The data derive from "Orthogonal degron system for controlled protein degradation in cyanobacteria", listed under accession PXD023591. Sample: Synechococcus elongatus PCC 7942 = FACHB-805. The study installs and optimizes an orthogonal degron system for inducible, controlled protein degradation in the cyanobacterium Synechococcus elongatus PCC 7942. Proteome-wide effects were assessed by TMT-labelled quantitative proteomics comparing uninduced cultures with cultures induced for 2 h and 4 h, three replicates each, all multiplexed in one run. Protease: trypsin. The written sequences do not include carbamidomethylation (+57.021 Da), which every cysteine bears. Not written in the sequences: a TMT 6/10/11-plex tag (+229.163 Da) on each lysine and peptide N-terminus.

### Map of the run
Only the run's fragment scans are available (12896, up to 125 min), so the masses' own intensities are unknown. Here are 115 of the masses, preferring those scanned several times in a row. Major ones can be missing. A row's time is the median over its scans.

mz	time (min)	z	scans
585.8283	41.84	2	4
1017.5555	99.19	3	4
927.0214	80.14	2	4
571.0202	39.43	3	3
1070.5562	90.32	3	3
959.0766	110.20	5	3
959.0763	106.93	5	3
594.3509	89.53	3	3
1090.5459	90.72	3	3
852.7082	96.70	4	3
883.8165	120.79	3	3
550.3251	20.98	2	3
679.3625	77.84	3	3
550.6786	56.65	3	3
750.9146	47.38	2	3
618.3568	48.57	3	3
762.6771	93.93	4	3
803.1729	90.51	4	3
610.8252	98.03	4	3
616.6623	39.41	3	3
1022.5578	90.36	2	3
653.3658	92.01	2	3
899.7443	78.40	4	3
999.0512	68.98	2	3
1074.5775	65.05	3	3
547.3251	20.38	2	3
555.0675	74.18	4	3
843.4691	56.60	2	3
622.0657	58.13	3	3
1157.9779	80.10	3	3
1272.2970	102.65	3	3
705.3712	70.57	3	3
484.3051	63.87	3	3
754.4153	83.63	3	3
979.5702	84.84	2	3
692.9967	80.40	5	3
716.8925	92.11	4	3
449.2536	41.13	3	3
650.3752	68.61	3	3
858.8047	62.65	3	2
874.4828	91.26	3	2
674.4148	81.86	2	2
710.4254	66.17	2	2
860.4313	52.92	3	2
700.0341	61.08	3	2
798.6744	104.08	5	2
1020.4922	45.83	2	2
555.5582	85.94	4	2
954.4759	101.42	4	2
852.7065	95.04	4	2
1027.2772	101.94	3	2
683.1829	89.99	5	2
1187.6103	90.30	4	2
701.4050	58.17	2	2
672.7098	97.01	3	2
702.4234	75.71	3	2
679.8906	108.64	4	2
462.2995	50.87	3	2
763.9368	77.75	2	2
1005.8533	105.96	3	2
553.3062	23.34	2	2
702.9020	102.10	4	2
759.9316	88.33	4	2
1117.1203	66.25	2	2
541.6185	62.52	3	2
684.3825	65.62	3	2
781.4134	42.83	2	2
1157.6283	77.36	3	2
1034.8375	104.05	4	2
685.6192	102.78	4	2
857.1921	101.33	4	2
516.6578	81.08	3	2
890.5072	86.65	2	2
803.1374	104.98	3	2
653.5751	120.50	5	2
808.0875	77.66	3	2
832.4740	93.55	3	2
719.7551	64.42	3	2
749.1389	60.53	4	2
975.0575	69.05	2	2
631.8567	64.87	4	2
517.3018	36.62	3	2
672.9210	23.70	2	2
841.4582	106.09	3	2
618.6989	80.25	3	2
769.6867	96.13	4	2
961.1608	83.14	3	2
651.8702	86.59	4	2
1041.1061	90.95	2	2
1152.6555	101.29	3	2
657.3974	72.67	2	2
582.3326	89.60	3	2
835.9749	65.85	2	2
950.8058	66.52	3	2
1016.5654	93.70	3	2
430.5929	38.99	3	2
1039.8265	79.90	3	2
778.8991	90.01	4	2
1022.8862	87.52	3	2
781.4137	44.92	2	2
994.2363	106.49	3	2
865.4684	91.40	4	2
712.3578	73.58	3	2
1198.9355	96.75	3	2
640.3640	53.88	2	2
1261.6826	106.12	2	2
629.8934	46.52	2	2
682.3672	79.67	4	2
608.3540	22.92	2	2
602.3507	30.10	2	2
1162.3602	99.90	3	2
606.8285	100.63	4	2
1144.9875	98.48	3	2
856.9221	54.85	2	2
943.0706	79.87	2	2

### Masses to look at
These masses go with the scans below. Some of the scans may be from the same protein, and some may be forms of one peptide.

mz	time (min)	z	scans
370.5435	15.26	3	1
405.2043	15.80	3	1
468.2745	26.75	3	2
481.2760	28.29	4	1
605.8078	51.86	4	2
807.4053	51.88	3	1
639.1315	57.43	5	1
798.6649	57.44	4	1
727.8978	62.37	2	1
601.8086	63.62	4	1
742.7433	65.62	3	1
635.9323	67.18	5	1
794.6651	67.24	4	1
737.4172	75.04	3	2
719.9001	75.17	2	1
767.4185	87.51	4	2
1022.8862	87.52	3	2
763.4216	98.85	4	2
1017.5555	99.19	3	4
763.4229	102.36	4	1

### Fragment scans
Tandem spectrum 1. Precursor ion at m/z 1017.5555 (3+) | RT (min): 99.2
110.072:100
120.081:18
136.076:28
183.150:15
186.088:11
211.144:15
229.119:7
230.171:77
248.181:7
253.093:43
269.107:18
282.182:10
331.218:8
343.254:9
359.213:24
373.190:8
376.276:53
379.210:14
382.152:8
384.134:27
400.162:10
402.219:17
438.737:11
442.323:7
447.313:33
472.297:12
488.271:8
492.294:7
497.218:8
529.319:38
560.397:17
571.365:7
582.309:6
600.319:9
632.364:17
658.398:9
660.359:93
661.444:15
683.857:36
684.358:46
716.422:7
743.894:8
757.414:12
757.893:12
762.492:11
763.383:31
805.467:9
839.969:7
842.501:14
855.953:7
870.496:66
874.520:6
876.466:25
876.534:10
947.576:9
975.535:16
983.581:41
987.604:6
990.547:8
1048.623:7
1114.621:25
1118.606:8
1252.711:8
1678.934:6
Rank 1: ELGMPIIMHDFLTAGFTANTTLAK (prob. 99%)
Source protein: Ribulose bisphosphate carboxylase large chain (cbbL, Q31NB3)
Peak identities: {"y1": 376.276, "y2": 447.313, "y3": 560.397, "y4": 661.444, "y5": 762.492, "y6": 876.534, "y7": 947.576, "y8": 1048.623, "y10": 1252.711, "b1": 359.213, "b2": 472.297, "b3": 529.319, "b4": 660.359, "b5": 757.414, "b6": 870.496, "b7": 983.581, "b8": 1114.621, "b10(2+)": 683.857, "a1": 331.218, "a4": 632.364, "a6": 842.501, "int(PI-CO)": 183.150, "int(AN)": 186.088, "int(PI)": 211.144, "int(HD)": 253.093, "int(MH)": 269.107, "int(MHD)": 384.134, "int(HDF)": 400.162, "int(IMHD)": 497.218, "imm. H": 110.072, "imm. F": 120.081, "whole tag": 230.171, "b10(2+) isotope": 684.358}
Likely co-fragmented peptide: IVESFGQQLALPLAVMHLQEQLK [z=3] - b2 442.323, b3 571.365, b4 658.398, b5 805.467, y5 874.520, y6 987.604, b7 990.547, b8 1118.606

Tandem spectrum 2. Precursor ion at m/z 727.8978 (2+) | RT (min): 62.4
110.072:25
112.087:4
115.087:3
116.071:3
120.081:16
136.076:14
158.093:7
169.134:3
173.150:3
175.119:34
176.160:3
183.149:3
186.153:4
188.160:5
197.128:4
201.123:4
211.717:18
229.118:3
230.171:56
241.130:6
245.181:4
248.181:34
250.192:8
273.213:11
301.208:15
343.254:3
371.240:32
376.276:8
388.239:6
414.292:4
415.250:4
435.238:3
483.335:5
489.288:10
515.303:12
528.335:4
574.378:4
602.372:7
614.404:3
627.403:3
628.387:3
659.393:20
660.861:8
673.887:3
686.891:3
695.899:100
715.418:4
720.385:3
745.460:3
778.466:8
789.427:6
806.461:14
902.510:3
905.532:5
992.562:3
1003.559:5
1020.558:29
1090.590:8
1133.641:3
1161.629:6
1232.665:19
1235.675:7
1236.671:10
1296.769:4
Rank 1: ASTLGFVDLM[+15.9949]R (prob. 99%)
Source protein: Ribulose bisphosphate carboxylase large chain (cbbL, Q31NB3)
Peak identities: {"y1": 175.119, "y3": 435.238, "b1": 301.208, "b2": 388.239, "b3": 489.288, "b4": 602.372, "b5": 659.393, "b6": 806.461, "b7": 905.532, "b8": 1020.558, "b9": 1133.641, "y1-NH3": 158.093, "y3-CH4SO": 371.240, "y7-CH4SO": 789.427, "y8-CH4SO": 902.510, "y9-CH4SO": 1003.559, "y10-CH4SO": 1090.590, "a1": 273.213, "a4": 574.378, "a6": 778.466, "a8": 992.562, "precursor-CH4SO(2+)": 695.899, "imm. R-NH3": 112.087, "imm. F": 120.081, "whole tag": 230.171}

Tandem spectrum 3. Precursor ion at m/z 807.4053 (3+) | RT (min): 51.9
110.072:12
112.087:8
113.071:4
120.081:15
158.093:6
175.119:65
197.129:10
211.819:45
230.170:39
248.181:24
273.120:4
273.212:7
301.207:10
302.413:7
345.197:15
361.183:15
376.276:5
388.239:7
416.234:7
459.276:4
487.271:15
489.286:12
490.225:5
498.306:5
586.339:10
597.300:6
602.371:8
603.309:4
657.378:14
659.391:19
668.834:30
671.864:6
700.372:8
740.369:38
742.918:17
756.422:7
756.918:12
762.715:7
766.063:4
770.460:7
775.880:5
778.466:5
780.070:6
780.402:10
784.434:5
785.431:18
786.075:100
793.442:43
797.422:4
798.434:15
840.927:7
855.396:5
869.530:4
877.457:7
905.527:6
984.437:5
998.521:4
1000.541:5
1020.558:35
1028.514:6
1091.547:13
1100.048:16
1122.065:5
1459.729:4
Against scan 2, this peptide measures about 965.41 Da heavier. Recurring here: that scan's b1, b2, b3, b4, b5, b7, b8 and y1.
Rank 1: ASTLGFVDLM[+15.9949]REDHIEADR (prob. 99%)
Source protein: Ribulose bisphosphate carboxylase large chain (cbbL, Q31NB3)
Peak identities: {"y1": 175.119, "y3": 361.183, "y4": 490.225, "y5": 603.309, "y6": 740.369, "y7": 855.396, "y8": 984.437, "b1": 301.207, "b2": 388.239, "b3": 489.286, "b4": 602.371, "b5": 659.391, "b7": 905.527, "b8": 1020.558, "b13(2+)": 840.927, "y1-NH3": 158.093, "y2-NH3": 273.120, "a1": 273.212, "precursor-CH4SO(3+)": 786.075, "imm. H": 110.072, "imm. R-NH3": 112.087, "imm. F": 120.081, "whole tag": 230.170}

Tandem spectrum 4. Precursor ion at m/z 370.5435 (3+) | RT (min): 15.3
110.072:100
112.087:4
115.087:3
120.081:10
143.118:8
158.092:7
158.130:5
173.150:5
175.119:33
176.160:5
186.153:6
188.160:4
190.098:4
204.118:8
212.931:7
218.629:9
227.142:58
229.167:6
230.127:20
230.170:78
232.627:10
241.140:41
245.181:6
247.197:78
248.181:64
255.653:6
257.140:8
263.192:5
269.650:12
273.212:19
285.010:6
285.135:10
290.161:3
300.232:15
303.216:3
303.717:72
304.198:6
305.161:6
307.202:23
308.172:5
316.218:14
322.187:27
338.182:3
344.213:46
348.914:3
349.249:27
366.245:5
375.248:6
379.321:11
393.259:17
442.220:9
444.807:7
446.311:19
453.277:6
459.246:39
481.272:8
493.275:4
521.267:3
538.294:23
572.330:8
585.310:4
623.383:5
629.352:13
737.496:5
Rank 1: NHGIHFR (prob. 99%)
Source protein: Ribulose bisphosphate carboxylase large chain (cbbL, Q31NB3)
Peak identities: {"y1": 175.119, "y2": 322.187, "y3": 459.246, "y3(2+)": 230.127, "y4": 572.330, "y5": 629.352, "b1": 344.213, "b2": 481.272, "b2(2+)": 241.140, "b3": 538.294, "b3(2+)": 269.650, "y1-NH3": 158.092, "y2-NH3": 305.161, "y3-NH3": 442.220, "b2-NH3(2+)": 232.627, "b3-NH3": 521.267, "a1": 316.218, "a2": 453.277, "int(HGI)": 308.172, "imm. H": 110.072, "imm. R-NH3": 112.087, "imm. F": 120.081, "whole tag": 230.170}

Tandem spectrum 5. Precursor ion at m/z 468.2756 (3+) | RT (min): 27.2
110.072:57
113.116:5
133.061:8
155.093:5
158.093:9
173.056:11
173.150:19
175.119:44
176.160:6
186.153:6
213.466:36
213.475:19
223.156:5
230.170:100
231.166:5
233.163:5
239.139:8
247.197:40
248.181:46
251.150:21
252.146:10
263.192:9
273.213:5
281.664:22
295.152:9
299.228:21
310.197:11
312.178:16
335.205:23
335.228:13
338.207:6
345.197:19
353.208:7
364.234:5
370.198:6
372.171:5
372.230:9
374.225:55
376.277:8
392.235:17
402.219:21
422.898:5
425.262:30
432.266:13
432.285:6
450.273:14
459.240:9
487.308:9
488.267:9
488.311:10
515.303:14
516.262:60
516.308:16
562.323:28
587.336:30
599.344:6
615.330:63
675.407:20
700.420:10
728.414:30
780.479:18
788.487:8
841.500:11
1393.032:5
Rank 1: DNGVLLHIHR (prob. 99%)
Source protein: Ribulose bisphosphate carboxylase large chain (cbbL, Q31NB3)
Peak identities: {"y1": 175.119, "y2": 312.178, "y3": 425.262, "y4": 562.323, "y4(2+)": 281.664, "y5": 675.407, "y5(2+)": 338.207, "y6": 788.487, "b1": 345.197, "b2": 459.240, "b3": 516.262, "b4": 615.330, "b5": 728.414, "b6": 841.500, "y1-NH3": 158.093, "y2-NH3": 295.152, "a3": 488.267, "a4": 587.336, "a5": 700.420, "int(LLH)": 364.234, "imm. H": 110.072, "whole tag": 230.170}

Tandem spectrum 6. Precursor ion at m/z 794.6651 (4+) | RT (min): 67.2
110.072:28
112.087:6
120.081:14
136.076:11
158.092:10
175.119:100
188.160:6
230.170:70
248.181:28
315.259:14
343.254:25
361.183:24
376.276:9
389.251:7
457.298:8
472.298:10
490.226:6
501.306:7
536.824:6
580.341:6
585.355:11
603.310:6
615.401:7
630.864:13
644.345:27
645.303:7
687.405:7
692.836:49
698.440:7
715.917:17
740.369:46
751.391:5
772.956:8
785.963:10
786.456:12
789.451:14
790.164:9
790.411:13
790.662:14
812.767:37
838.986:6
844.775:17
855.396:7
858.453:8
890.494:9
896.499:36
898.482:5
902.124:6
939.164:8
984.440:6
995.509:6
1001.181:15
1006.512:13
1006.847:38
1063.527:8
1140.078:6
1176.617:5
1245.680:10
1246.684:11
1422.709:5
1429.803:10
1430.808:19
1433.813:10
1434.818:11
Relative to scan 3, the neutral mass is about 755.44 Da heavier. The peaks in common include scan 3's y1, y3, y4, y5, y6, y7 and y8.
Rank 1: LEGDKASTLGFVDLMREDHIEADR (prob. 99%)
Source protein: Ribulose bisphosphate carboxylase large chain (cbbL, Q31NB3)
Peak identities: {"y1": 175.119, "y3": 361.183, "y4": 490.226, "y5": 603.310, "y6": 740.369, "y7": 855.396, "y8": 984.440, "y11(2+)": 692.836, "y20(3+)": 844.775, "y22(3+)": 902.124, "b1": 343.254, "b2": 472.298, "b4": 644.345, "b5(2+)": 501.306, "b6(2+)": 536.824, "b7(2+)": 580.341, "b8(2+)": 630.864, "b9(2+)": 687.405, "b10(2+)": 715.917, "b11(2+)": 789.451, "b12(2+)": 838.986, "b13(2+)": 896.499, "b18(3+)": 812.767, "b19(3+)": 858.453, "b21(3+)": 939.164, "b23(3+)": 1001.181, "y1-NH3": 158.092, "a1": 315.259, "precursor-H2O(4+)": 790.164, "precursor-NH3(4+)": 790.411, "imm. H": 110.072, "imm. R-NH3": 112.087, "imm. F": 120.081, "whole tag": 230.170, "precursor-NH3(4+) isotope": 790.662}

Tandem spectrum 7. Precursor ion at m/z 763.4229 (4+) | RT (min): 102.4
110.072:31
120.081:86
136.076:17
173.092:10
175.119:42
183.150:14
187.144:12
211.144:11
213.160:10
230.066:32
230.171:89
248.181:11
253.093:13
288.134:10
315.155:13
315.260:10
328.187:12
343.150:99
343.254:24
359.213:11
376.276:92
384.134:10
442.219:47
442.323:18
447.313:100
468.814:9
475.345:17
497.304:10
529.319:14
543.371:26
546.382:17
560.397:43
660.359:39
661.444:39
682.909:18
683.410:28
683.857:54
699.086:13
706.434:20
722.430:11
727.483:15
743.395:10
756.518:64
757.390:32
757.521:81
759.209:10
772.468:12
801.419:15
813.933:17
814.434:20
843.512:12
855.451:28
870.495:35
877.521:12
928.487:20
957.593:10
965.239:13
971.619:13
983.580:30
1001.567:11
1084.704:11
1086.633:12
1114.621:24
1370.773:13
Same neutral mass as scan 1, in a different charge state, but 3 min later. The peaks in common include that scan's b6, b7, b8, b10(2+), y1, y2, y3 and y4.
Rank 1: ELGMPIIMHDFLTAGFTANTTLAK (prob. 99%)
Source protein: Ribulose bisphosphate carboxylase large chain (cbbL, Q31NB3)
Peak identities: {"y1": 376.276, "y2": 447.313, "y3": 560.397, "y4": 661.444, "b1": 359.213, "b3": 529.319, "b4": 660.359, "b6": 870.495, "b7": 983.580, "b8": 1114.621, "b10(2+)": 683.857, "b11(2+)": 757.390, "b12(2+)": 813.933, "b15(2+)": 928.487, "y3-NH3": 543.371, "b13-H2O(2+)": 855.451, "a8": 1086.633, "int(TA)": 173.092, "int(PI-CO)": 183.150, "int(PI)": 211.144, "int(HD)": 253.093, "int(MHD)": 384.134, "imm. H": 110.072, "imm. F": 120.081, "whole tag": 230.171, "b12(2+) isotope": 814.434}

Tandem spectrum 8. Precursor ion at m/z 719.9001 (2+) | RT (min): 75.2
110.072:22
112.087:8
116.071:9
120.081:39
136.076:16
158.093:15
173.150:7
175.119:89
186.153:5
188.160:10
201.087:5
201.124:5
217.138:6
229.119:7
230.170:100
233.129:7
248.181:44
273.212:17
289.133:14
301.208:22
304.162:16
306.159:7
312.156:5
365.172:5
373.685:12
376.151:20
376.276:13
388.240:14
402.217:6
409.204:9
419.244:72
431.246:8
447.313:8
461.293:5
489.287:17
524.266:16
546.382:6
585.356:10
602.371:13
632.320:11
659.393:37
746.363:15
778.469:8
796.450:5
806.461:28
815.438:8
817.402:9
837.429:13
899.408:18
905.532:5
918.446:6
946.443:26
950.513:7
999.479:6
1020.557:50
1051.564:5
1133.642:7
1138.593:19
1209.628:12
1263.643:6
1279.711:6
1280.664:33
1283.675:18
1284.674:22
Relative to scan 2, this peptide measures about 16.00 Da lighter. Shared peaks include that scan's b3, b4, b5, b6, b7, b8, b9 and y1. Shifted by that mass: scan 2's y3 to 419.244.
Rank 1: ASTLGFVDLMR (prob. 99%)
Source protein: Ribulose bisphosphate carboxylase large chain (cbbL, Q31NB3)
Peak identities: {"y1": 175.119, "y2": 306.159, "y3": 419.244, "y7": 837.429, "y8": 950.513, "y9": 1051.564, "y10": 1138.593, "b1": 301.208, "b2": 388.240, "b3": 489.287, "b4": 602.371, "b5": 659.393, "b6": 806.461, "b7": 905.532, "b8": 1020.557, "b9": 1133.642, "y1-NH3": 158.093, "y2-NH3": 289.133, "y3-NH3": 402.217, "a1": 273.212, "a3": 461.293, "a6": 778.469, "int(DL-CO)": 201.124, "int(DL)": 229.119, "imm. R-NH3": 112.087, "imm. F": 120.081, "whole tag": 230.170}

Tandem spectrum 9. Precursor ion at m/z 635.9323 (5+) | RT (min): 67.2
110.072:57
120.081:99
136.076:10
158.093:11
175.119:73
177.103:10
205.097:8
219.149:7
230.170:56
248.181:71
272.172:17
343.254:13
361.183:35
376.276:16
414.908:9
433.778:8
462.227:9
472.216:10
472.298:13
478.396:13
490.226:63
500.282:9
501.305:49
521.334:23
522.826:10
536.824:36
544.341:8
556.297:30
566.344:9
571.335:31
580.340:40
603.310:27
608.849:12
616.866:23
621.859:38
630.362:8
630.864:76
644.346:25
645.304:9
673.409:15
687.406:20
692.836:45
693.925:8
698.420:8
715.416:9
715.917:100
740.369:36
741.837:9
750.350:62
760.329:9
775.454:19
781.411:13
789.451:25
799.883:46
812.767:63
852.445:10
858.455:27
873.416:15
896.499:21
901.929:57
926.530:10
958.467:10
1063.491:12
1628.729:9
Same neutral mass as scan 6, at another charge and at about the same time. The peaks in common include that scan's b18(3+), b19(3+), y1, y3, y4, y5, y6 and y11(2+).
Rank 1: LEGDKASTLGFVDLMREDHIEADR (prob. 99%)
Source protein: Ribulose bisphosphate carboxylase large chain (cbbL, Q31NB3)
Peak identities: {"y1": 175.119, "y3": 361.183, "y4": 490.226, "y5": 603.310, "y6": 740.369, "y11(2+)": 692.836, "y11(3+)": 462.227, "y12(2+)": 750.350, "y13(2+)": 799.883, "y14(2+)": 873.416, "y15(2+)": 901.929, "y16(2+)": 958.467, "b1": 343.254, "b2": 472.298, "b4": 644.346, "b5(2+)": 501.305, "b6(2+)": 536.824, "b7(2+)": 580.340, "b8(2+)": 630.864, "b9(2+)": 687.406, "b10(2+)": 715.917, "b11(2+)": 789.451, "b13(2+)": 896.499, "b18(3+)": 812.767, "b19(3+)": 858.455, "y1-NH3": 158.093, "y4-H2O": 472.216, "y12-NH3(2+)": 741.837, "b7-H2O(2+)": 571.335, "b8-H2O(2+)": 621.859, "int(GF-CO)": 177.103, "int(GF)": 205.097, "imm. H": 110.072, "imm. F": 120.081, "whole tag": 230.170}

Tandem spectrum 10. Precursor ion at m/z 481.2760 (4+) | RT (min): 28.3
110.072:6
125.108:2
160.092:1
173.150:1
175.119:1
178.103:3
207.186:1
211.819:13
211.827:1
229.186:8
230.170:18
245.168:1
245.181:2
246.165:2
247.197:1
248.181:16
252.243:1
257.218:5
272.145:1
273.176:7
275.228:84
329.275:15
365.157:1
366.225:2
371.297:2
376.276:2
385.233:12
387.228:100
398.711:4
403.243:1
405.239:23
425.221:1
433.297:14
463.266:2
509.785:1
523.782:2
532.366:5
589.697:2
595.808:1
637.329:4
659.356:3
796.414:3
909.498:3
Rank 1: LSGGDHLHSGTVVGK (prob. 90%)
Source protein: Ribulose bisphosphate carboxylase large chain (cbbL, Q31NB3)
Peak identities: {"y1": 376.276, "y2": 433.297, "y3": 532.366, "b5": 659.356, "b6": 796.414, "b6(2+)": 398.711, "b7": 909.498, "b8(2+)": 523.782, "b10(2+)": 595.808, "b11-H2O(2+)": 637.329, "imm. H": 110.072, "whole tag": 230.170}

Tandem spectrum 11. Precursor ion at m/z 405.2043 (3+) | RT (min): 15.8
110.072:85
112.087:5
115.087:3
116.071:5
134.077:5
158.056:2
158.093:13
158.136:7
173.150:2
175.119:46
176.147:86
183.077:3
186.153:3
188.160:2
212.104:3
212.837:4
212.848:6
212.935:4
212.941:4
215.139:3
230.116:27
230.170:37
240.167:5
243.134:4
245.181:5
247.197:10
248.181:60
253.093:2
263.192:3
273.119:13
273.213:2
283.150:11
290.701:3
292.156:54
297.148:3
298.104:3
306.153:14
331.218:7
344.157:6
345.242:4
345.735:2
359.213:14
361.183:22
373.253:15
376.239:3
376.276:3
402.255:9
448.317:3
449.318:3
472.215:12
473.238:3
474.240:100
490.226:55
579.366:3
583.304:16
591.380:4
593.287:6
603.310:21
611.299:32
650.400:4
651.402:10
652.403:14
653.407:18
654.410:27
Compared with scan 9, the neutral mass is about 1962.03 Da lighter. Shared peaks include scan 9's y1, y3, y4 and y5.
Rank 1: EDHIEADR (prob. 99%)
Source protein: Ribulose bisphosphate carboxylase large chain (cbbL, Q31NB3)
Peak identities: {"y1": 175.119, "y3": 361.183, "y4": 490.226, "y5": 603.310, "b1": 359.213, "b2": 474.240, "b3": 611.299, "b3(2+)": 306.153, "y1-NH3": 158.093, "y2-NH3": 273.119, "y3-NH3": 344.157, "y4-H2O": 472.215, "b3-H2O": 593.287, "b3-H2O(2+)": 297.148, "a1": 331.218, "a3": 583.304, "int(IE-CO)": 215.139, "int(IE)": 243.134, "int(DH)": 253.093, "imm. H": 110.072, "imm. R-NH3": 112.087, "whole tag": 230.170}

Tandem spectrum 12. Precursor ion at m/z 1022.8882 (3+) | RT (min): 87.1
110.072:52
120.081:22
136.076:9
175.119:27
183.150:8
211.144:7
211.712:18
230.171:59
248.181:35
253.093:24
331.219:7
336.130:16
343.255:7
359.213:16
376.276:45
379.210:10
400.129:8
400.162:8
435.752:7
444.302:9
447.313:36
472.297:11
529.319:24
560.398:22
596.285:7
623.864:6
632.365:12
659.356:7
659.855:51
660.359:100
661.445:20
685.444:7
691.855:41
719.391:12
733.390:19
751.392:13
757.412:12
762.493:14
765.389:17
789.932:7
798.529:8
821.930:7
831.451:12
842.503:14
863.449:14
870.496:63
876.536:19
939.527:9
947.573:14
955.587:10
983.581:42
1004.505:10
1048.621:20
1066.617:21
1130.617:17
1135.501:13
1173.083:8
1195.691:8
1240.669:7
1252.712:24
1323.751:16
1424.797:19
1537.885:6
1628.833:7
Compared with scan 7, the neutral mass is about 15.98 Da heavier. The peaks in common include scan 7's b3, b4, b6, b7, y1, y2, y3 and y4. Shifted by that mass, divided by the ion's charge: that scan's b8 to 1130.617, b10(2+) to 691.855, b11(2+) to 765.389, b12(2+) to 821.930.
Rank 1: ELGMPIIM[+15.9949]HDFLTAGFTANTTLAK (prob. 99%)
Source protein: Ribulose bisphosphate carboxylase large chain (cbbL, Q31NB3)
Peak identities: {"y1": 376.276, "y2": 447.313, "y3": 560.398, "y4": 661.445, "y5": 762.493, "y6": 876.536, "y7": 947.573, "y8": 1048.621, "y9": 1195.691, "y10": 1252.712, "y11": 1323.751, "y12": 1424.797, "y13": 1537.885, "b1": 359.213, "b2": 472.297, "b3": 529.319, "b4": 660.359, "b5": 757.412, "b6": 870.496, "b7": 983.581, "b8": 1130.617, "b10(2+)": 691.855, "b11(2+)": 765.389, "b12(2+)": 821.930, "b8-CH4SO": 1066.617, "b13-H2O(2+)": 863.449, "a1": 331.219, "a2": 444.302, "a4": 632.365, "a6": 842.503, "a7": 955.587, "int(PI-CO)": 183.150, "int(PI)": 211.144, "int(HD)": 253.093, "int(M[+15.9949]HD)": 400.129, "int(HDF)": 400.162, "imm. H": 110.072, "imm. F": 120.081, "whole tag": 230.171}
Likely co-fragmented peptide: QTLLISLDAAGQPYVDSQPVTPEQLR [z=3] - y1 175.119, b4 685.444, b5 798.529, y8 939.527, y14 1628.833

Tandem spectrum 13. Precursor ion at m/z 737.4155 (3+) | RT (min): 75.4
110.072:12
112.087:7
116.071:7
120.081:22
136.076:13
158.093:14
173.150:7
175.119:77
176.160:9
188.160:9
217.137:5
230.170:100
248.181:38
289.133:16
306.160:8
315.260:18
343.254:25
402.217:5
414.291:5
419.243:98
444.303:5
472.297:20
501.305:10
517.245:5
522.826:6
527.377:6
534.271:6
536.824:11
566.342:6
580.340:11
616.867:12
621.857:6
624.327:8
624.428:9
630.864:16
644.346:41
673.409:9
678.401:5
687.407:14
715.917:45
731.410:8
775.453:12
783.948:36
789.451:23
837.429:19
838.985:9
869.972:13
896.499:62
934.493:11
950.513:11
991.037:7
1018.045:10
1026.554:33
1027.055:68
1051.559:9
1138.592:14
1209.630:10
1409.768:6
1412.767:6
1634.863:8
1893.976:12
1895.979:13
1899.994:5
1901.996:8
Compared with scan 8, the neutral mass is about 771.44 Da heavier. Shared peaks include scan 8's y1, y2, y3, y7, y8, y9 and y10.
Rank 1: LEGDKASTLGFVDLMR (prob. 99%)
Source protein: Ribulose bisphosphate carboxylase large chain (cbbL, Q31NB3)
Peak identities: {"y1": 175.119, "y2": 306.160, "y3": 419.243, "y4": 534.271, "y7": 837.429, "y8": 950.513, "y9": 1051.559, "y10": 1138.592, "y11": 1209.630, "y12(2+)": 783.948, "y14(2+)": 869.972, "y15(2+)": 934.493, "b1": 343.254, "b2": 472.297, "b4": 644.346, "b5(2+)": 501.305, "b6(2+)": 536.824, "b7(2+)": 580.340, "b8(2+)": 630.864, "b9(2+)": 687.407, "b10(2+)": 715.917, "b11(2+)": 789.451, "b12(2+)": 838.985, "b13(2+)": 896.499, "y1-NH3": 158.093, "y2-NH3": 289.133, "y3-NH3": 402.217, "y4-NH3": 517.245, "b8-H2O(2+)": 621.857, "b9-H2O(2+)": 678.401, "a1": 315.260, "a2": 444.303, "precursor-H2O(3+)": 731.410, "imm. R-NH3": 112.087, "imm. F": 120.081, "whole tag": 230.170}

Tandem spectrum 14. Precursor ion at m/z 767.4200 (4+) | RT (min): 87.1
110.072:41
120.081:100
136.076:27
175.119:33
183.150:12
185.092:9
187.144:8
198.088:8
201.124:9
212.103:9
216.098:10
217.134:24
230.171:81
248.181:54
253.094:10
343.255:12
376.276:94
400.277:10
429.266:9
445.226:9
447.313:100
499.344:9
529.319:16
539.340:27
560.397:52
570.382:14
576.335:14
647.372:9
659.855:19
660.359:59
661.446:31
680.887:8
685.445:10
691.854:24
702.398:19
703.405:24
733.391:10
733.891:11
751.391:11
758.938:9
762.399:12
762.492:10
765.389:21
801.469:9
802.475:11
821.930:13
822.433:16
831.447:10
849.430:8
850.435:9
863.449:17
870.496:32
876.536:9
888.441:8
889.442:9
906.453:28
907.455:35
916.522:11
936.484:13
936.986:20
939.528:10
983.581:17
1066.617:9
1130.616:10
Same neutral mass as scan 12, at another charge and at about the same time. The peaks in common include that scan's b11(2+), b12(2+), y1, y2, y3, y4, y5 and y6.
Rank 1: ELGMPIIM[+15.9949]HDFLTAGFTANTTLAK (prob. 98%)
Source protein: Ribulose bisphosphate carboxylase large chain (cbbL, Q31NB3)
Peak identities: {"y1": 376.276, "y2": 447.313, "y3": 560.397, "y4": 661.446, "y5": 762.492, "y6": 876.536, "b3": 529.319, "b4": 660.359, "b6": 870.496, "b7": 983.581, "b8": 1130.616, "b10(2+)": 691.854, "b11(2+)": 765.389, "b12(2+)": 821.930, "b15(2+)": 936.484, "b8-CH4SO": 1066.617, "b13-H2O(2+)": 863.449, "int(NT-H2O)": 198.088, "int(NT)": 216.098, "int(HD)": 253.094, "imm. H": 110.072, "imm. F": 120.081, "whole tag": 230.171, "b12(2+) isotope": 822.433, "b15(2+) isotope": 936.986}

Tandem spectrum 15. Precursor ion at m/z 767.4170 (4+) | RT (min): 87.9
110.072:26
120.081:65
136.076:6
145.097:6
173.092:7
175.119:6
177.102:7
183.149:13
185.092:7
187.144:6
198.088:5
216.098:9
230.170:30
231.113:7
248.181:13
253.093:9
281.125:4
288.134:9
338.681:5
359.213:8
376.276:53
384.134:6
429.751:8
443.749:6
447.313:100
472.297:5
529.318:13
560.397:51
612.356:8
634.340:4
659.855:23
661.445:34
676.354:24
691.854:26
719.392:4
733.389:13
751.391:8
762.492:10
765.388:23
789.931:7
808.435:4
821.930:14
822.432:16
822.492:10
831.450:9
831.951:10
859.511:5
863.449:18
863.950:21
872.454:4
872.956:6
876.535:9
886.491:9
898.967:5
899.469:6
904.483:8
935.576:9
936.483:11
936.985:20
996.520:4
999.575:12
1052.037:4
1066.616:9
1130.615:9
The same neutral mass as scan 12, at another charge. A modification may sit on another residue here, which would move the fragments between the two sites. Recurring here: scan 12's b11(2+), b12(2+), y1, y2, y3, y4, y5 and y6.
Rank 1: ELGM[+15.9949]PIIMHDFLTAGFTANTTLAK (prob. 99%)
Source protein: Ribulose bisphosphate carboxylase large chain (cbbL, Q31NB3)
Peak identities: {"y1": 376.276, "y2": 447.313, "y3": 560.397, "y4": 661.445, "y5": 762.492, "y6": 876.535, "b1": 359.213, "b2": 472.297, "b3": 529.318, "b4": 676.354, "b6": 886.491, "b7": 999.575, "b8": 1130.615, "b9(2+)": 634.340, "b10(2+)": 691.854, "b11(2+)": 765.388, "b12(2+)": 821.930, "b13(2+)": 872.454, "b15(2+)": 936.483, "y6-NH3": 859.511, "b4-CH4SO": 612.356, "b6-CH4SO": 822.492, "b7-CH4SO": 935.576, "b8-CH4SO": 1066.616, "b13-H2O(2+)": 863.449, "b14-H2O(2+)": 898.967, "int(TA-CO)": 145.097, "int(TA)": 173.092, "int(NT-H2O)": 198.088, "int(NT)": 216.098, "int(HD)": 253.093, "int(MHD)": 384.134, "imm. H": 110.072, "imm. F": 120.081, "whole tag": 230.170, "b12(2+) isotope": 822.432, "b13-H2O(2+) isotope": 863.950, "b13(2+) isotope": 872.956, "b14-H2O(2+) isotope": 899.469, "b15(2+) isotope": 936.985}

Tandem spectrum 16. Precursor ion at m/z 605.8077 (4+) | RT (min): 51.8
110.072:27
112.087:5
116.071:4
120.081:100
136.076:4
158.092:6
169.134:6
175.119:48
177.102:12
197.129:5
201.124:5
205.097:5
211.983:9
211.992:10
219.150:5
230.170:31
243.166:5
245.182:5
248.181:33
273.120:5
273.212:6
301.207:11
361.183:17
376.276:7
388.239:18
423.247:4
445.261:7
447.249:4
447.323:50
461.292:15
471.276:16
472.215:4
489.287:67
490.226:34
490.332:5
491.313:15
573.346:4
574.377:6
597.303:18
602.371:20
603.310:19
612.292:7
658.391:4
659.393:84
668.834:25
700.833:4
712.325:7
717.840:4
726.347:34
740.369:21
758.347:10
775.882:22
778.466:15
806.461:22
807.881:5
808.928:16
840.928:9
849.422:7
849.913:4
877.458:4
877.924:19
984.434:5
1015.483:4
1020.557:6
Same neutral mass as scan 3, in a different charge state and at about the same time. Recurring here: that scan's b8, b13(2+), y1, y3, y4, y5, y6 and y8.
Rank 1: ASTLGFVDLM[+15.9949]REDHIEADR (prob. 99%)
Source protein: Ribulose bisphosphate carboxylase large chain (cbbL, Q31NB3)
Peak identities: {"y1": 175.119, "y3": 361.183, "y4": 490.226, "y5": 603.310, "y6": 740.369, "y8": 984.434, "y11(2+)": 700.833, "y12(2+)": 758.347, "y13(2+)": 807.881, "b1": 301.207, "b2": 388.239, "b3": 489.287, "b4": 602.371, "b5": 659.393, "b6": 806.461, "b8": 1020.557, "b13(2+)": 840.928, "y1-NH3": 158.092, "y2-NH3": 273.120, "y4-H2O": 472.215, "y11-CH4SO(2+)": 668.834, "y12-CH4SO(2+)": 726.347, "y13-CH4SO(2+)": 775.882, "b3-H2O": 471.276, "a1": 273.212, "a3": 461.292, "a4": 574.377, "a6": 778.466, "int(GF-CO)": 177.102, "int(GF)": 205.097, "imm. H": 110.072, "imm. R-NH3": 112.087, "imm. F": 120.081, "whole tag": 230.170}

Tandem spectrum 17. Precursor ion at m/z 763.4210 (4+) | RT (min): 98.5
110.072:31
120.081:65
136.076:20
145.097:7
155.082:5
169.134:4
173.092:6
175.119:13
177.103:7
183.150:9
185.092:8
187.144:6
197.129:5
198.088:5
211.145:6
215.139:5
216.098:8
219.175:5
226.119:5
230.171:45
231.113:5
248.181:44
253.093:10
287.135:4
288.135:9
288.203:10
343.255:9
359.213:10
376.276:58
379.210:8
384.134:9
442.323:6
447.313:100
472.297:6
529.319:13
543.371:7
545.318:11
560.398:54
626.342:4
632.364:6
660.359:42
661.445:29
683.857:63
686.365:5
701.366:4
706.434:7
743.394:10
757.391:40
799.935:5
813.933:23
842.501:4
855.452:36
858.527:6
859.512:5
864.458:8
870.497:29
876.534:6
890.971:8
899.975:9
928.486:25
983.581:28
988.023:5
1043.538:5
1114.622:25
The same precursor as scan 7, but 4 min earlier. Shared peaks include that scan's b10(2+), b11(2+), b12(2+), b15(2+), y1, y2, y3 and y4.
Rank 1: ELGMPIIMHDFLTAGFTANTTLAK (prob. 99%)
Source protein: Ribulose bisphosphate carboxylase large chain (cbbL, Q31NB3)
Peak identities: {"y1": 376.276, "y2": 447.313, "y3": 560.398, "y4": 661.445, "y6": 876.534, "b1": 359.213, "b2": 472.297, "b3": 529.319, "b4": 660.359, "b6": 870.497, "b7": 983.581, "b8": 1114.622, "b9(2+)": 626.342, "b10(2+)": 683.857, "b11(2+)": 757.391, "b12(2+)": 813.933, "b13(2+)": 864.458, "b14(2+)": 899.975, "b15(2+)": 928.486, "y3-NH3": 543.371, "y6-H2O": 858.527, "y6-NH3": 859.512, "b13-H2O(2+)": 855.452, "b14-H2O(2+)": 890.971, "b17-H2O(2+)": 1043.538, "a4": 632.364, "a6": 842.501, "int(TA-CO)": 145.097, "int(TA-H2O)": 155.082, "int(TA)": 173.092, "int(PI-CO)": 183.150, "int(LT-CO)": 187.144, "int(LT-H2O)": 197.129, "int(NT-H2O)": 198.088, "int(PI)": 211.145, "int(LT)": 215.139, "int(NT)": 216.098, "int(HD)": 253.093, "int(TAN)": 287.135, "int(MHD)": 384.134, "imm. H": 110.072, "imm. F": 120.081, "whole tag": 230.171}

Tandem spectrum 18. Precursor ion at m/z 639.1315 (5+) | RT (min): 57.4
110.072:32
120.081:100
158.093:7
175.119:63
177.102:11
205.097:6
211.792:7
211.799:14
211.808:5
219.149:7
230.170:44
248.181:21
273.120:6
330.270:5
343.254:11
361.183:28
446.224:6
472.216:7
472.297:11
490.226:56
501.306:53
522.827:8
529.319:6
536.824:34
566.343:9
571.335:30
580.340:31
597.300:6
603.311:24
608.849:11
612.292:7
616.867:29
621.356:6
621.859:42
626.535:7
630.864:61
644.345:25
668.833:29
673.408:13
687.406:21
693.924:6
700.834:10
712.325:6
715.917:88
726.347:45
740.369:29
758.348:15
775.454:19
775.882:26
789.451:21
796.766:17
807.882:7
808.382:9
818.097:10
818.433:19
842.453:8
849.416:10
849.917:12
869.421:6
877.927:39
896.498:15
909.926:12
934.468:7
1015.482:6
Against scan 6, the neutral mass is about 15.99 Da heavier. The peaks in common include that scan's b10(2+), b11(2+), b13(2+), y1, y3, y4, y5 and y6. Shifted by that mass, divided by the ion's charge: that scan's b18(3+) to 818.097, y11(2+) to 700.834.
Rank 1: LEGDKASTLGFVDLM[+15.9949]REDHIEADR (prob. 99%)
Source protein: Ribulose bisphosphate carboxylase large chain (cbbL, Q31NB3)
Peak identities: {"y1": 175.119, "y3": 361.183, "y4": 490.226, "y5": 603.311, "y6": 740.369, "y11(2+)": 700.834, "y12(2+)": 758.348, "y13(2+)": 807.882, "y15(2+)": 909.926, "b1": 343.254, "b2": 472.297, "b3": 529.319, "b4": 644.345, "b5(2+)": 501.306, "b6(2+)": 536.824, "b7(2+)": 580.340, "b8(2+)": 630.864, "b9(2+)": 687.406, "b10(2+)": 715.917, "b11(2+)": 789.451, "b13(2+)": 896.498, "b18(3+)": 818.097, "y1-NH3": 158.093, "y2-NH3": 273.120, "y4-H2O": 472.216, "y11-CH4SO(2+)": 668.833, "y12-CH4SO(2+)": 726.347, "y13-CH4SO(2+)": 775.882, "y15-CH4SO(2+)": 877.927, "b7-H2O(2+)": 571.335, "b8-H2O(2+)": 621.859, "int(GF-CO)": 177.102, "int(GF)": 205.097, "imm. H": 110.072, "imm. F": 120.081, "whole tag": 230.170, "y13(2+) isotope": 808.382, "b18(3+) isotope": 818.433}

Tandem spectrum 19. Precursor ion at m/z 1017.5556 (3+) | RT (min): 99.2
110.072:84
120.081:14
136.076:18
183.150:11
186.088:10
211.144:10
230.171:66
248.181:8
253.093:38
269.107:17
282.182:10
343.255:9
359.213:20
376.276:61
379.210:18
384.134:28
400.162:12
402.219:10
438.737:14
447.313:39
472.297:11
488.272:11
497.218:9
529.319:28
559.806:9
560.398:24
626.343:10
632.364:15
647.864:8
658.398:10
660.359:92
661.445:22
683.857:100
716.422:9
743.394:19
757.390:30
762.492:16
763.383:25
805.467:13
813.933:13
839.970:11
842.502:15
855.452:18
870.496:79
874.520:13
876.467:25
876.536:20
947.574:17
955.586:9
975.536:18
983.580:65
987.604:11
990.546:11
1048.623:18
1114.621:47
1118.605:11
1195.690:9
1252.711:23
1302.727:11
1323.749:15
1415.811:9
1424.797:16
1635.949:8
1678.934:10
Same precursor as scan 1 and at about the same time. The peaks in common include that scan's y2, y3, y4, y5, y6, y7, y8 and y10.
Rank 1: ELGMPIIMHDFLTAGFTANTTLAK (prob. 99%)
Source protein: Ribulose bisphosphate carboxylase large chain (cbbL, Q31NB3)
Peak identities: {"y1": 376.276, "y2": 447.313, "y3": 560.398, "y4": 661.445, "y5": 762.492, "y6": 876.536, "y7": 947.574, "y8": 1048.623, "y9": 1195.690, "y10": 1252.711, "y11": 1323.749, "y12": 1424.797, "b1": 359.213, "b2": 472.297, "b3": 529.319, "b4": 660.359, "b6": 870.496, "b7": 983.580, "b8": 1114.621, "b9(2+)": 626.343, "b10(2+)": 683.857, "b11(2+)": 757.390, "b12(2+)": 813.933, "b13-H2O(2+)": 855.452, "a4": 632.364, "a6": 842.502, "a7": 955.586, "int(PI-CO)": 183.150, "int(AN)": 186.088, "int(PI)": 211.144, "int(HD)": 253.093, "int(MH)": 269.107, "int(MHD)": 384.134, "int(HDF)": 400.162, "int(IMHD)": 497.218, "imm. H": 110.072, "imm. F": 120.081, "whole tag": 230.171}
Likely co-fragmented peptide: IVESFGQQLALPLAVMHLQEQLK [z=3] - b4 658.398, b5 805.467, y5 874.520, y6 987.604, b7 990.546, b8 1118.605, b10 1302.727, b11 1415.811, y12 1635.949

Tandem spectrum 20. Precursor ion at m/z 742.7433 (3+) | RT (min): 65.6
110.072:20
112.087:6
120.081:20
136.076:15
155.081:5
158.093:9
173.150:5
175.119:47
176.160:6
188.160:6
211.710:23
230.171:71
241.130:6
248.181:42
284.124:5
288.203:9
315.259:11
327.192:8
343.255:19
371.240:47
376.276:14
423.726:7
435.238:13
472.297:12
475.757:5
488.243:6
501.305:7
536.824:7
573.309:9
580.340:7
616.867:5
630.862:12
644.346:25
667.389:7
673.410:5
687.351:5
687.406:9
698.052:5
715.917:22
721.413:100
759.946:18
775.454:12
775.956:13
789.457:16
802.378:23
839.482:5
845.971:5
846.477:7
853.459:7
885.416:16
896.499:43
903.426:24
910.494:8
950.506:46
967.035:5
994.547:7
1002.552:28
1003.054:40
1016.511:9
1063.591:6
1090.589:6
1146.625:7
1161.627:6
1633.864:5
Against scan 13, the neutral mass is about 15.98 Da heavier. The peaks in common include that scan's b6(2+), b7(2+), b8(2+), b9(2+), b10(2+), b11(2+), b13(2+) and y1. Shifted by that mass: that scan's y3 to 435.238.
Rank 1: LEGDKASTLGFVDLM[+15.9949]R (prob. 99%)
Source protein: Ribulose bisphosphate carboxylase large chain (cbbL, Q31NB3)
Peak identities: {"y1": 175.119, "y3": 435.238, "b1": 343.255, "b2": 472.297, "b4": 644.346, "b5(2+)": 501.305, "b6(2+)": 536.824, "b7(2+)": 580.340, "b8(2+)": 630.862, "b9(2+)": 687.406, "b10(2+)": 715.917, "b11(2+)": 789.457, "b13(2+)": 896.499, "y1-NH3": 158.093, "y3-CH4SO": 371.240, "y10-CH4SO": 1090.589, "y11-CH4SO": 1161.627, "a1": 315.259, "precursor-CH4SO(3+)": 721.413, "imm. R-NH3": 112.087, "imm. F": 120.081, "whole tag": 230.171}

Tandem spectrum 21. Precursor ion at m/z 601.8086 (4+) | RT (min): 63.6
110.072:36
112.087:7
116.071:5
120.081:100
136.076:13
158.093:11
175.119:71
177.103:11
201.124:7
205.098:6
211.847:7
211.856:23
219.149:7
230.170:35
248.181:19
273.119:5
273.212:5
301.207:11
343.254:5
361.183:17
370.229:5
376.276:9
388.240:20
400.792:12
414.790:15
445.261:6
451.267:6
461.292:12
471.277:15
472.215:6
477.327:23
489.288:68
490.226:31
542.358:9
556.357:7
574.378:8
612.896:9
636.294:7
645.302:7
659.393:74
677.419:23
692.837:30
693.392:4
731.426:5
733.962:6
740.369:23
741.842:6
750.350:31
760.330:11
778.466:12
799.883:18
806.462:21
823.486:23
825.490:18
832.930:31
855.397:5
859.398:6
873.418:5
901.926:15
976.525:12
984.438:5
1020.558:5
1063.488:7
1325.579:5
Compared with scan 3, the neutral mass is about 15.99 Da lighter. Recurring here: that scan's b5, b8, y1, y3, y4, y6, y7 and y8. Shifted by that mass, divided by the ion's charge: that scan's b13(2+) to 832.930.
Rank 1: ASTLGFVDLMREDHIEADR (prob. 99%)
Source protein: Ribulose bisphosphate carboxylase large chain (cbbL, Q31NB3)
Peak identities: {"y1": 175.119, "y3": 361.183, "y4": 490.226, "y6": 740.369, "y7": 855.397, "y8": 984.438, "y10(2+)": 636.294, "y11(2+)": 692.837, "y12(2+)": 750.350, "y13(2+)": 799.883, "y14(2+)": 873.418, "y15(2+)": 901.926, "b1": 301.207, "b2": 388.240, "b3": 489.288, "b5": 659.393, "b6": 806.462, "b8": 1020.558, "b13(2+)": 832.930, "y1-NH3": 158.093, "y2-NH3": 273.119, "y4-H2O": 472.215, "y12-NH3(2+)": 741.842, "b2-H2O": 370.229, "b3-H2O": 471.277, "a1": 273.212, "a3": 461.292, "a6": 778.466, "int(GF-CO)": 177.103, "int(GF)": 205.098, "imm. H": 110.072, "imm. R-NH3": 112.087, "imm. F": 120.081, "whole tag": 230.170}

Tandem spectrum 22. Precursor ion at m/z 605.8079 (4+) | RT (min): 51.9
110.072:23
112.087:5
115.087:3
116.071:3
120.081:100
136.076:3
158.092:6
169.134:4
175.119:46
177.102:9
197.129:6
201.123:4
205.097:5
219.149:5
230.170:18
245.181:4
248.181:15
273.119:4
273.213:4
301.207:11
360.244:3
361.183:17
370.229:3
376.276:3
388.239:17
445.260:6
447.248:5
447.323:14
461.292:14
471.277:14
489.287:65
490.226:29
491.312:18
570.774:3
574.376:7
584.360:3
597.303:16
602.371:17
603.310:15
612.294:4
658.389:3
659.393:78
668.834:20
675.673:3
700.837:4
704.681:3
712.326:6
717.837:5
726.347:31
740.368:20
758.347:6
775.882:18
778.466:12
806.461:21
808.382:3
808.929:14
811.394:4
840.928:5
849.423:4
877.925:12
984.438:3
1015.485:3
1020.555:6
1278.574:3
Same precursor as scan 16 and at about the same time. Shared peaks include that scan's y1, y3, y4, y5, y6, y8, y11(2+) and y12(2+).
Rank 1: ASTLGFVDLM[+15.9949]REDHIEADR (prob. 99%)
Source protein: Ribulose bisphosphate carboxylase large chain (cbbL, Q31NB3)
Peak identities: {"y1": 175.119, "y3": 361.183, "y4": 490.226, "y5": 603.310, "y6": 740.368, "y8": 984.438, "y9(2+)": 570.774, "y11(2+)": 700.837, "y12(2+)": 758.347, "b1": 301.207, "b2": 388.239, "b3": 489.287, "b4": 602.371, "b5": 659.393, "b6": 806.461, "b8": 1020.555, "b13(2+)": 840.928, "y1-NH3": 158.092, "y2-NH3": 273.119, "y11-CH4SO(2+)": 668.834, "y12-CH4SO(2+)": 726.347, "b2-H2O": 370.229, "b3-H2O": 471.277, "b4-H2O": 584.360, "a1": 273.213, "a2": 360.244, "a3": 461.292, "a4": 574.376, "a6": 778.466, "int(GF-CO)": 177.102, "int(GF)": 205.097, "imm. H": 110.072, "imm. R-NH3": 112.087, "imm. F": 120.081, "whole tag": 230.170}

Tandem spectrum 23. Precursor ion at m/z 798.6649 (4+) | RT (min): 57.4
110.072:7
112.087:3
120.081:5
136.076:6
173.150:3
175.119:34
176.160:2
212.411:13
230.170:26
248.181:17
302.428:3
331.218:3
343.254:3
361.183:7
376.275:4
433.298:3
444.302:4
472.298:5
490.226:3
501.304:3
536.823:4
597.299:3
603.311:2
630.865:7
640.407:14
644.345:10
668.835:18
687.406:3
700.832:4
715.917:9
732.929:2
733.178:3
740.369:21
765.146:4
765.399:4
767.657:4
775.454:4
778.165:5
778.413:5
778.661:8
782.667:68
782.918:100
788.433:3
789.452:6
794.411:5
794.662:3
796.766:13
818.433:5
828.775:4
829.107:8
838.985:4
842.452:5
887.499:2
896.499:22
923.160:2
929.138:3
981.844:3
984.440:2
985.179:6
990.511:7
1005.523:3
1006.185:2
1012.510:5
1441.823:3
Same neutral mass as scan 18, in a different charge state and at about the same time. Recurring here: that scan's b11(2+), b13(2+), y1, y3, y4, y5, y6 and y11(2+).
Rank 1: LEGDKASTLGFVDLM[+15.9949]REDHIEADR (prob. 99%)
Source protein: Ribulose bisphosphate carboxylase large chain (cbbL, Q31NB3)
Peak identities: {"y1": 175.119, "y3": 361.183, "y4": 490.226, "y5": 603.311, "y6": 740.369, "y8": 984.440, "y11(2+)": 700.832, "b1": 343.254, "b2": 472.298, "b4": 644.345, "b5(2+)": 501.304, "b6(2+)": 536.823, "b8(2+)": 630.865, "b9(2+)": 687.406, "b10(2+)": 715.917, "b11(2+)": 789.452, "b12(2+)": 838.985, "b13(2+)": 896.499, "y11-CH4SO(2+)": 668.835, "b13-H2O(2+)": 887.499, "a2": 444.302, "precursor-CH4SO(4+)": 782.667, "precursor-NH3(4+)": 794.411, "imm. H": 110.072, "imm. R-NH3": 112.087, "imm. F": 120.081, "whole tag": 230.170, "precursor-CH4SO(4+) isotope": 782.918, "precursor-NH3(4+) isotope": 794.662}

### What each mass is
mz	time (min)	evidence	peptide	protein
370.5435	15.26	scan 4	NHGIHFR	cbbL
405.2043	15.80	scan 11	EDHIEADR	cbbL
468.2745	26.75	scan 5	DNGVLLHIHR	cbbL
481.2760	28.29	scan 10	LSGGDHLHSGTVVGK	cbbL
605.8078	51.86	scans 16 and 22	ASTLGFVDLM[+15.9949]REDHIEADR	cbbL
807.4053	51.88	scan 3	ASTLGFVDLM[+15.9949]REDHIEADR	cbbL
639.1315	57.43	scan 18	LEGDKASTLGFVDLM[+15.9949]REDHIEADR	cbbL
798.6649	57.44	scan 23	LEGDKASTLGFVDLM[+15.9949]REDHIEADR	cbbL
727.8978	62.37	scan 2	ASTLGFVDLM[+15.9949]R	cbbL
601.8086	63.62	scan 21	ASTLGFVDLMREDHIEADR	cbbL
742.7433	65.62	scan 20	LEGDKASTLGFVDLM[+15.9949]R	cbbL
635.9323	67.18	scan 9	LEGDKASTLGFVDLMREDHIEADR	cbbL
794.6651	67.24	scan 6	LEGDKASTLGFVDLMREDHIEADR	cbbL
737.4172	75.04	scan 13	LEGDKASTLGFVDLMR	cbbL
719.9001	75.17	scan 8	ASTLGFVDLMR	cbbL
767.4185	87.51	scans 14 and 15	ELGM[+15.9949]PIIMHDFLTAGFTANTTLAK	cbbL
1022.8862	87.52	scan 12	ELGMPIIM[+15.9949]HDFLTAGFTANTTLAK	cbbL
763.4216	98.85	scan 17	ELGMPIIMHDFLTAGFTANTTLAK	cbbL
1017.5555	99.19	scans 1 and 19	ELGMPIIMHDFLTAGFTANTTLAK	cbbL
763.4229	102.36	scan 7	ELGMPIIMHDFLTAGFTANTTLAK	cbbL

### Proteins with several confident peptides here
- Scans 1, 2, 3, 4, 5, 6, 7, 8, 9, 10, 11, 12, 13, 14, 15, 16, 17, 18, 19, 20, 21, 22 and 23: 9 peptides of Ribulose bisphosphate carboxylase large chain (cbbL, Q31NB3). These scans cover residues 256-279, 283-292, 303-309 and 317-355 of its 472 residues.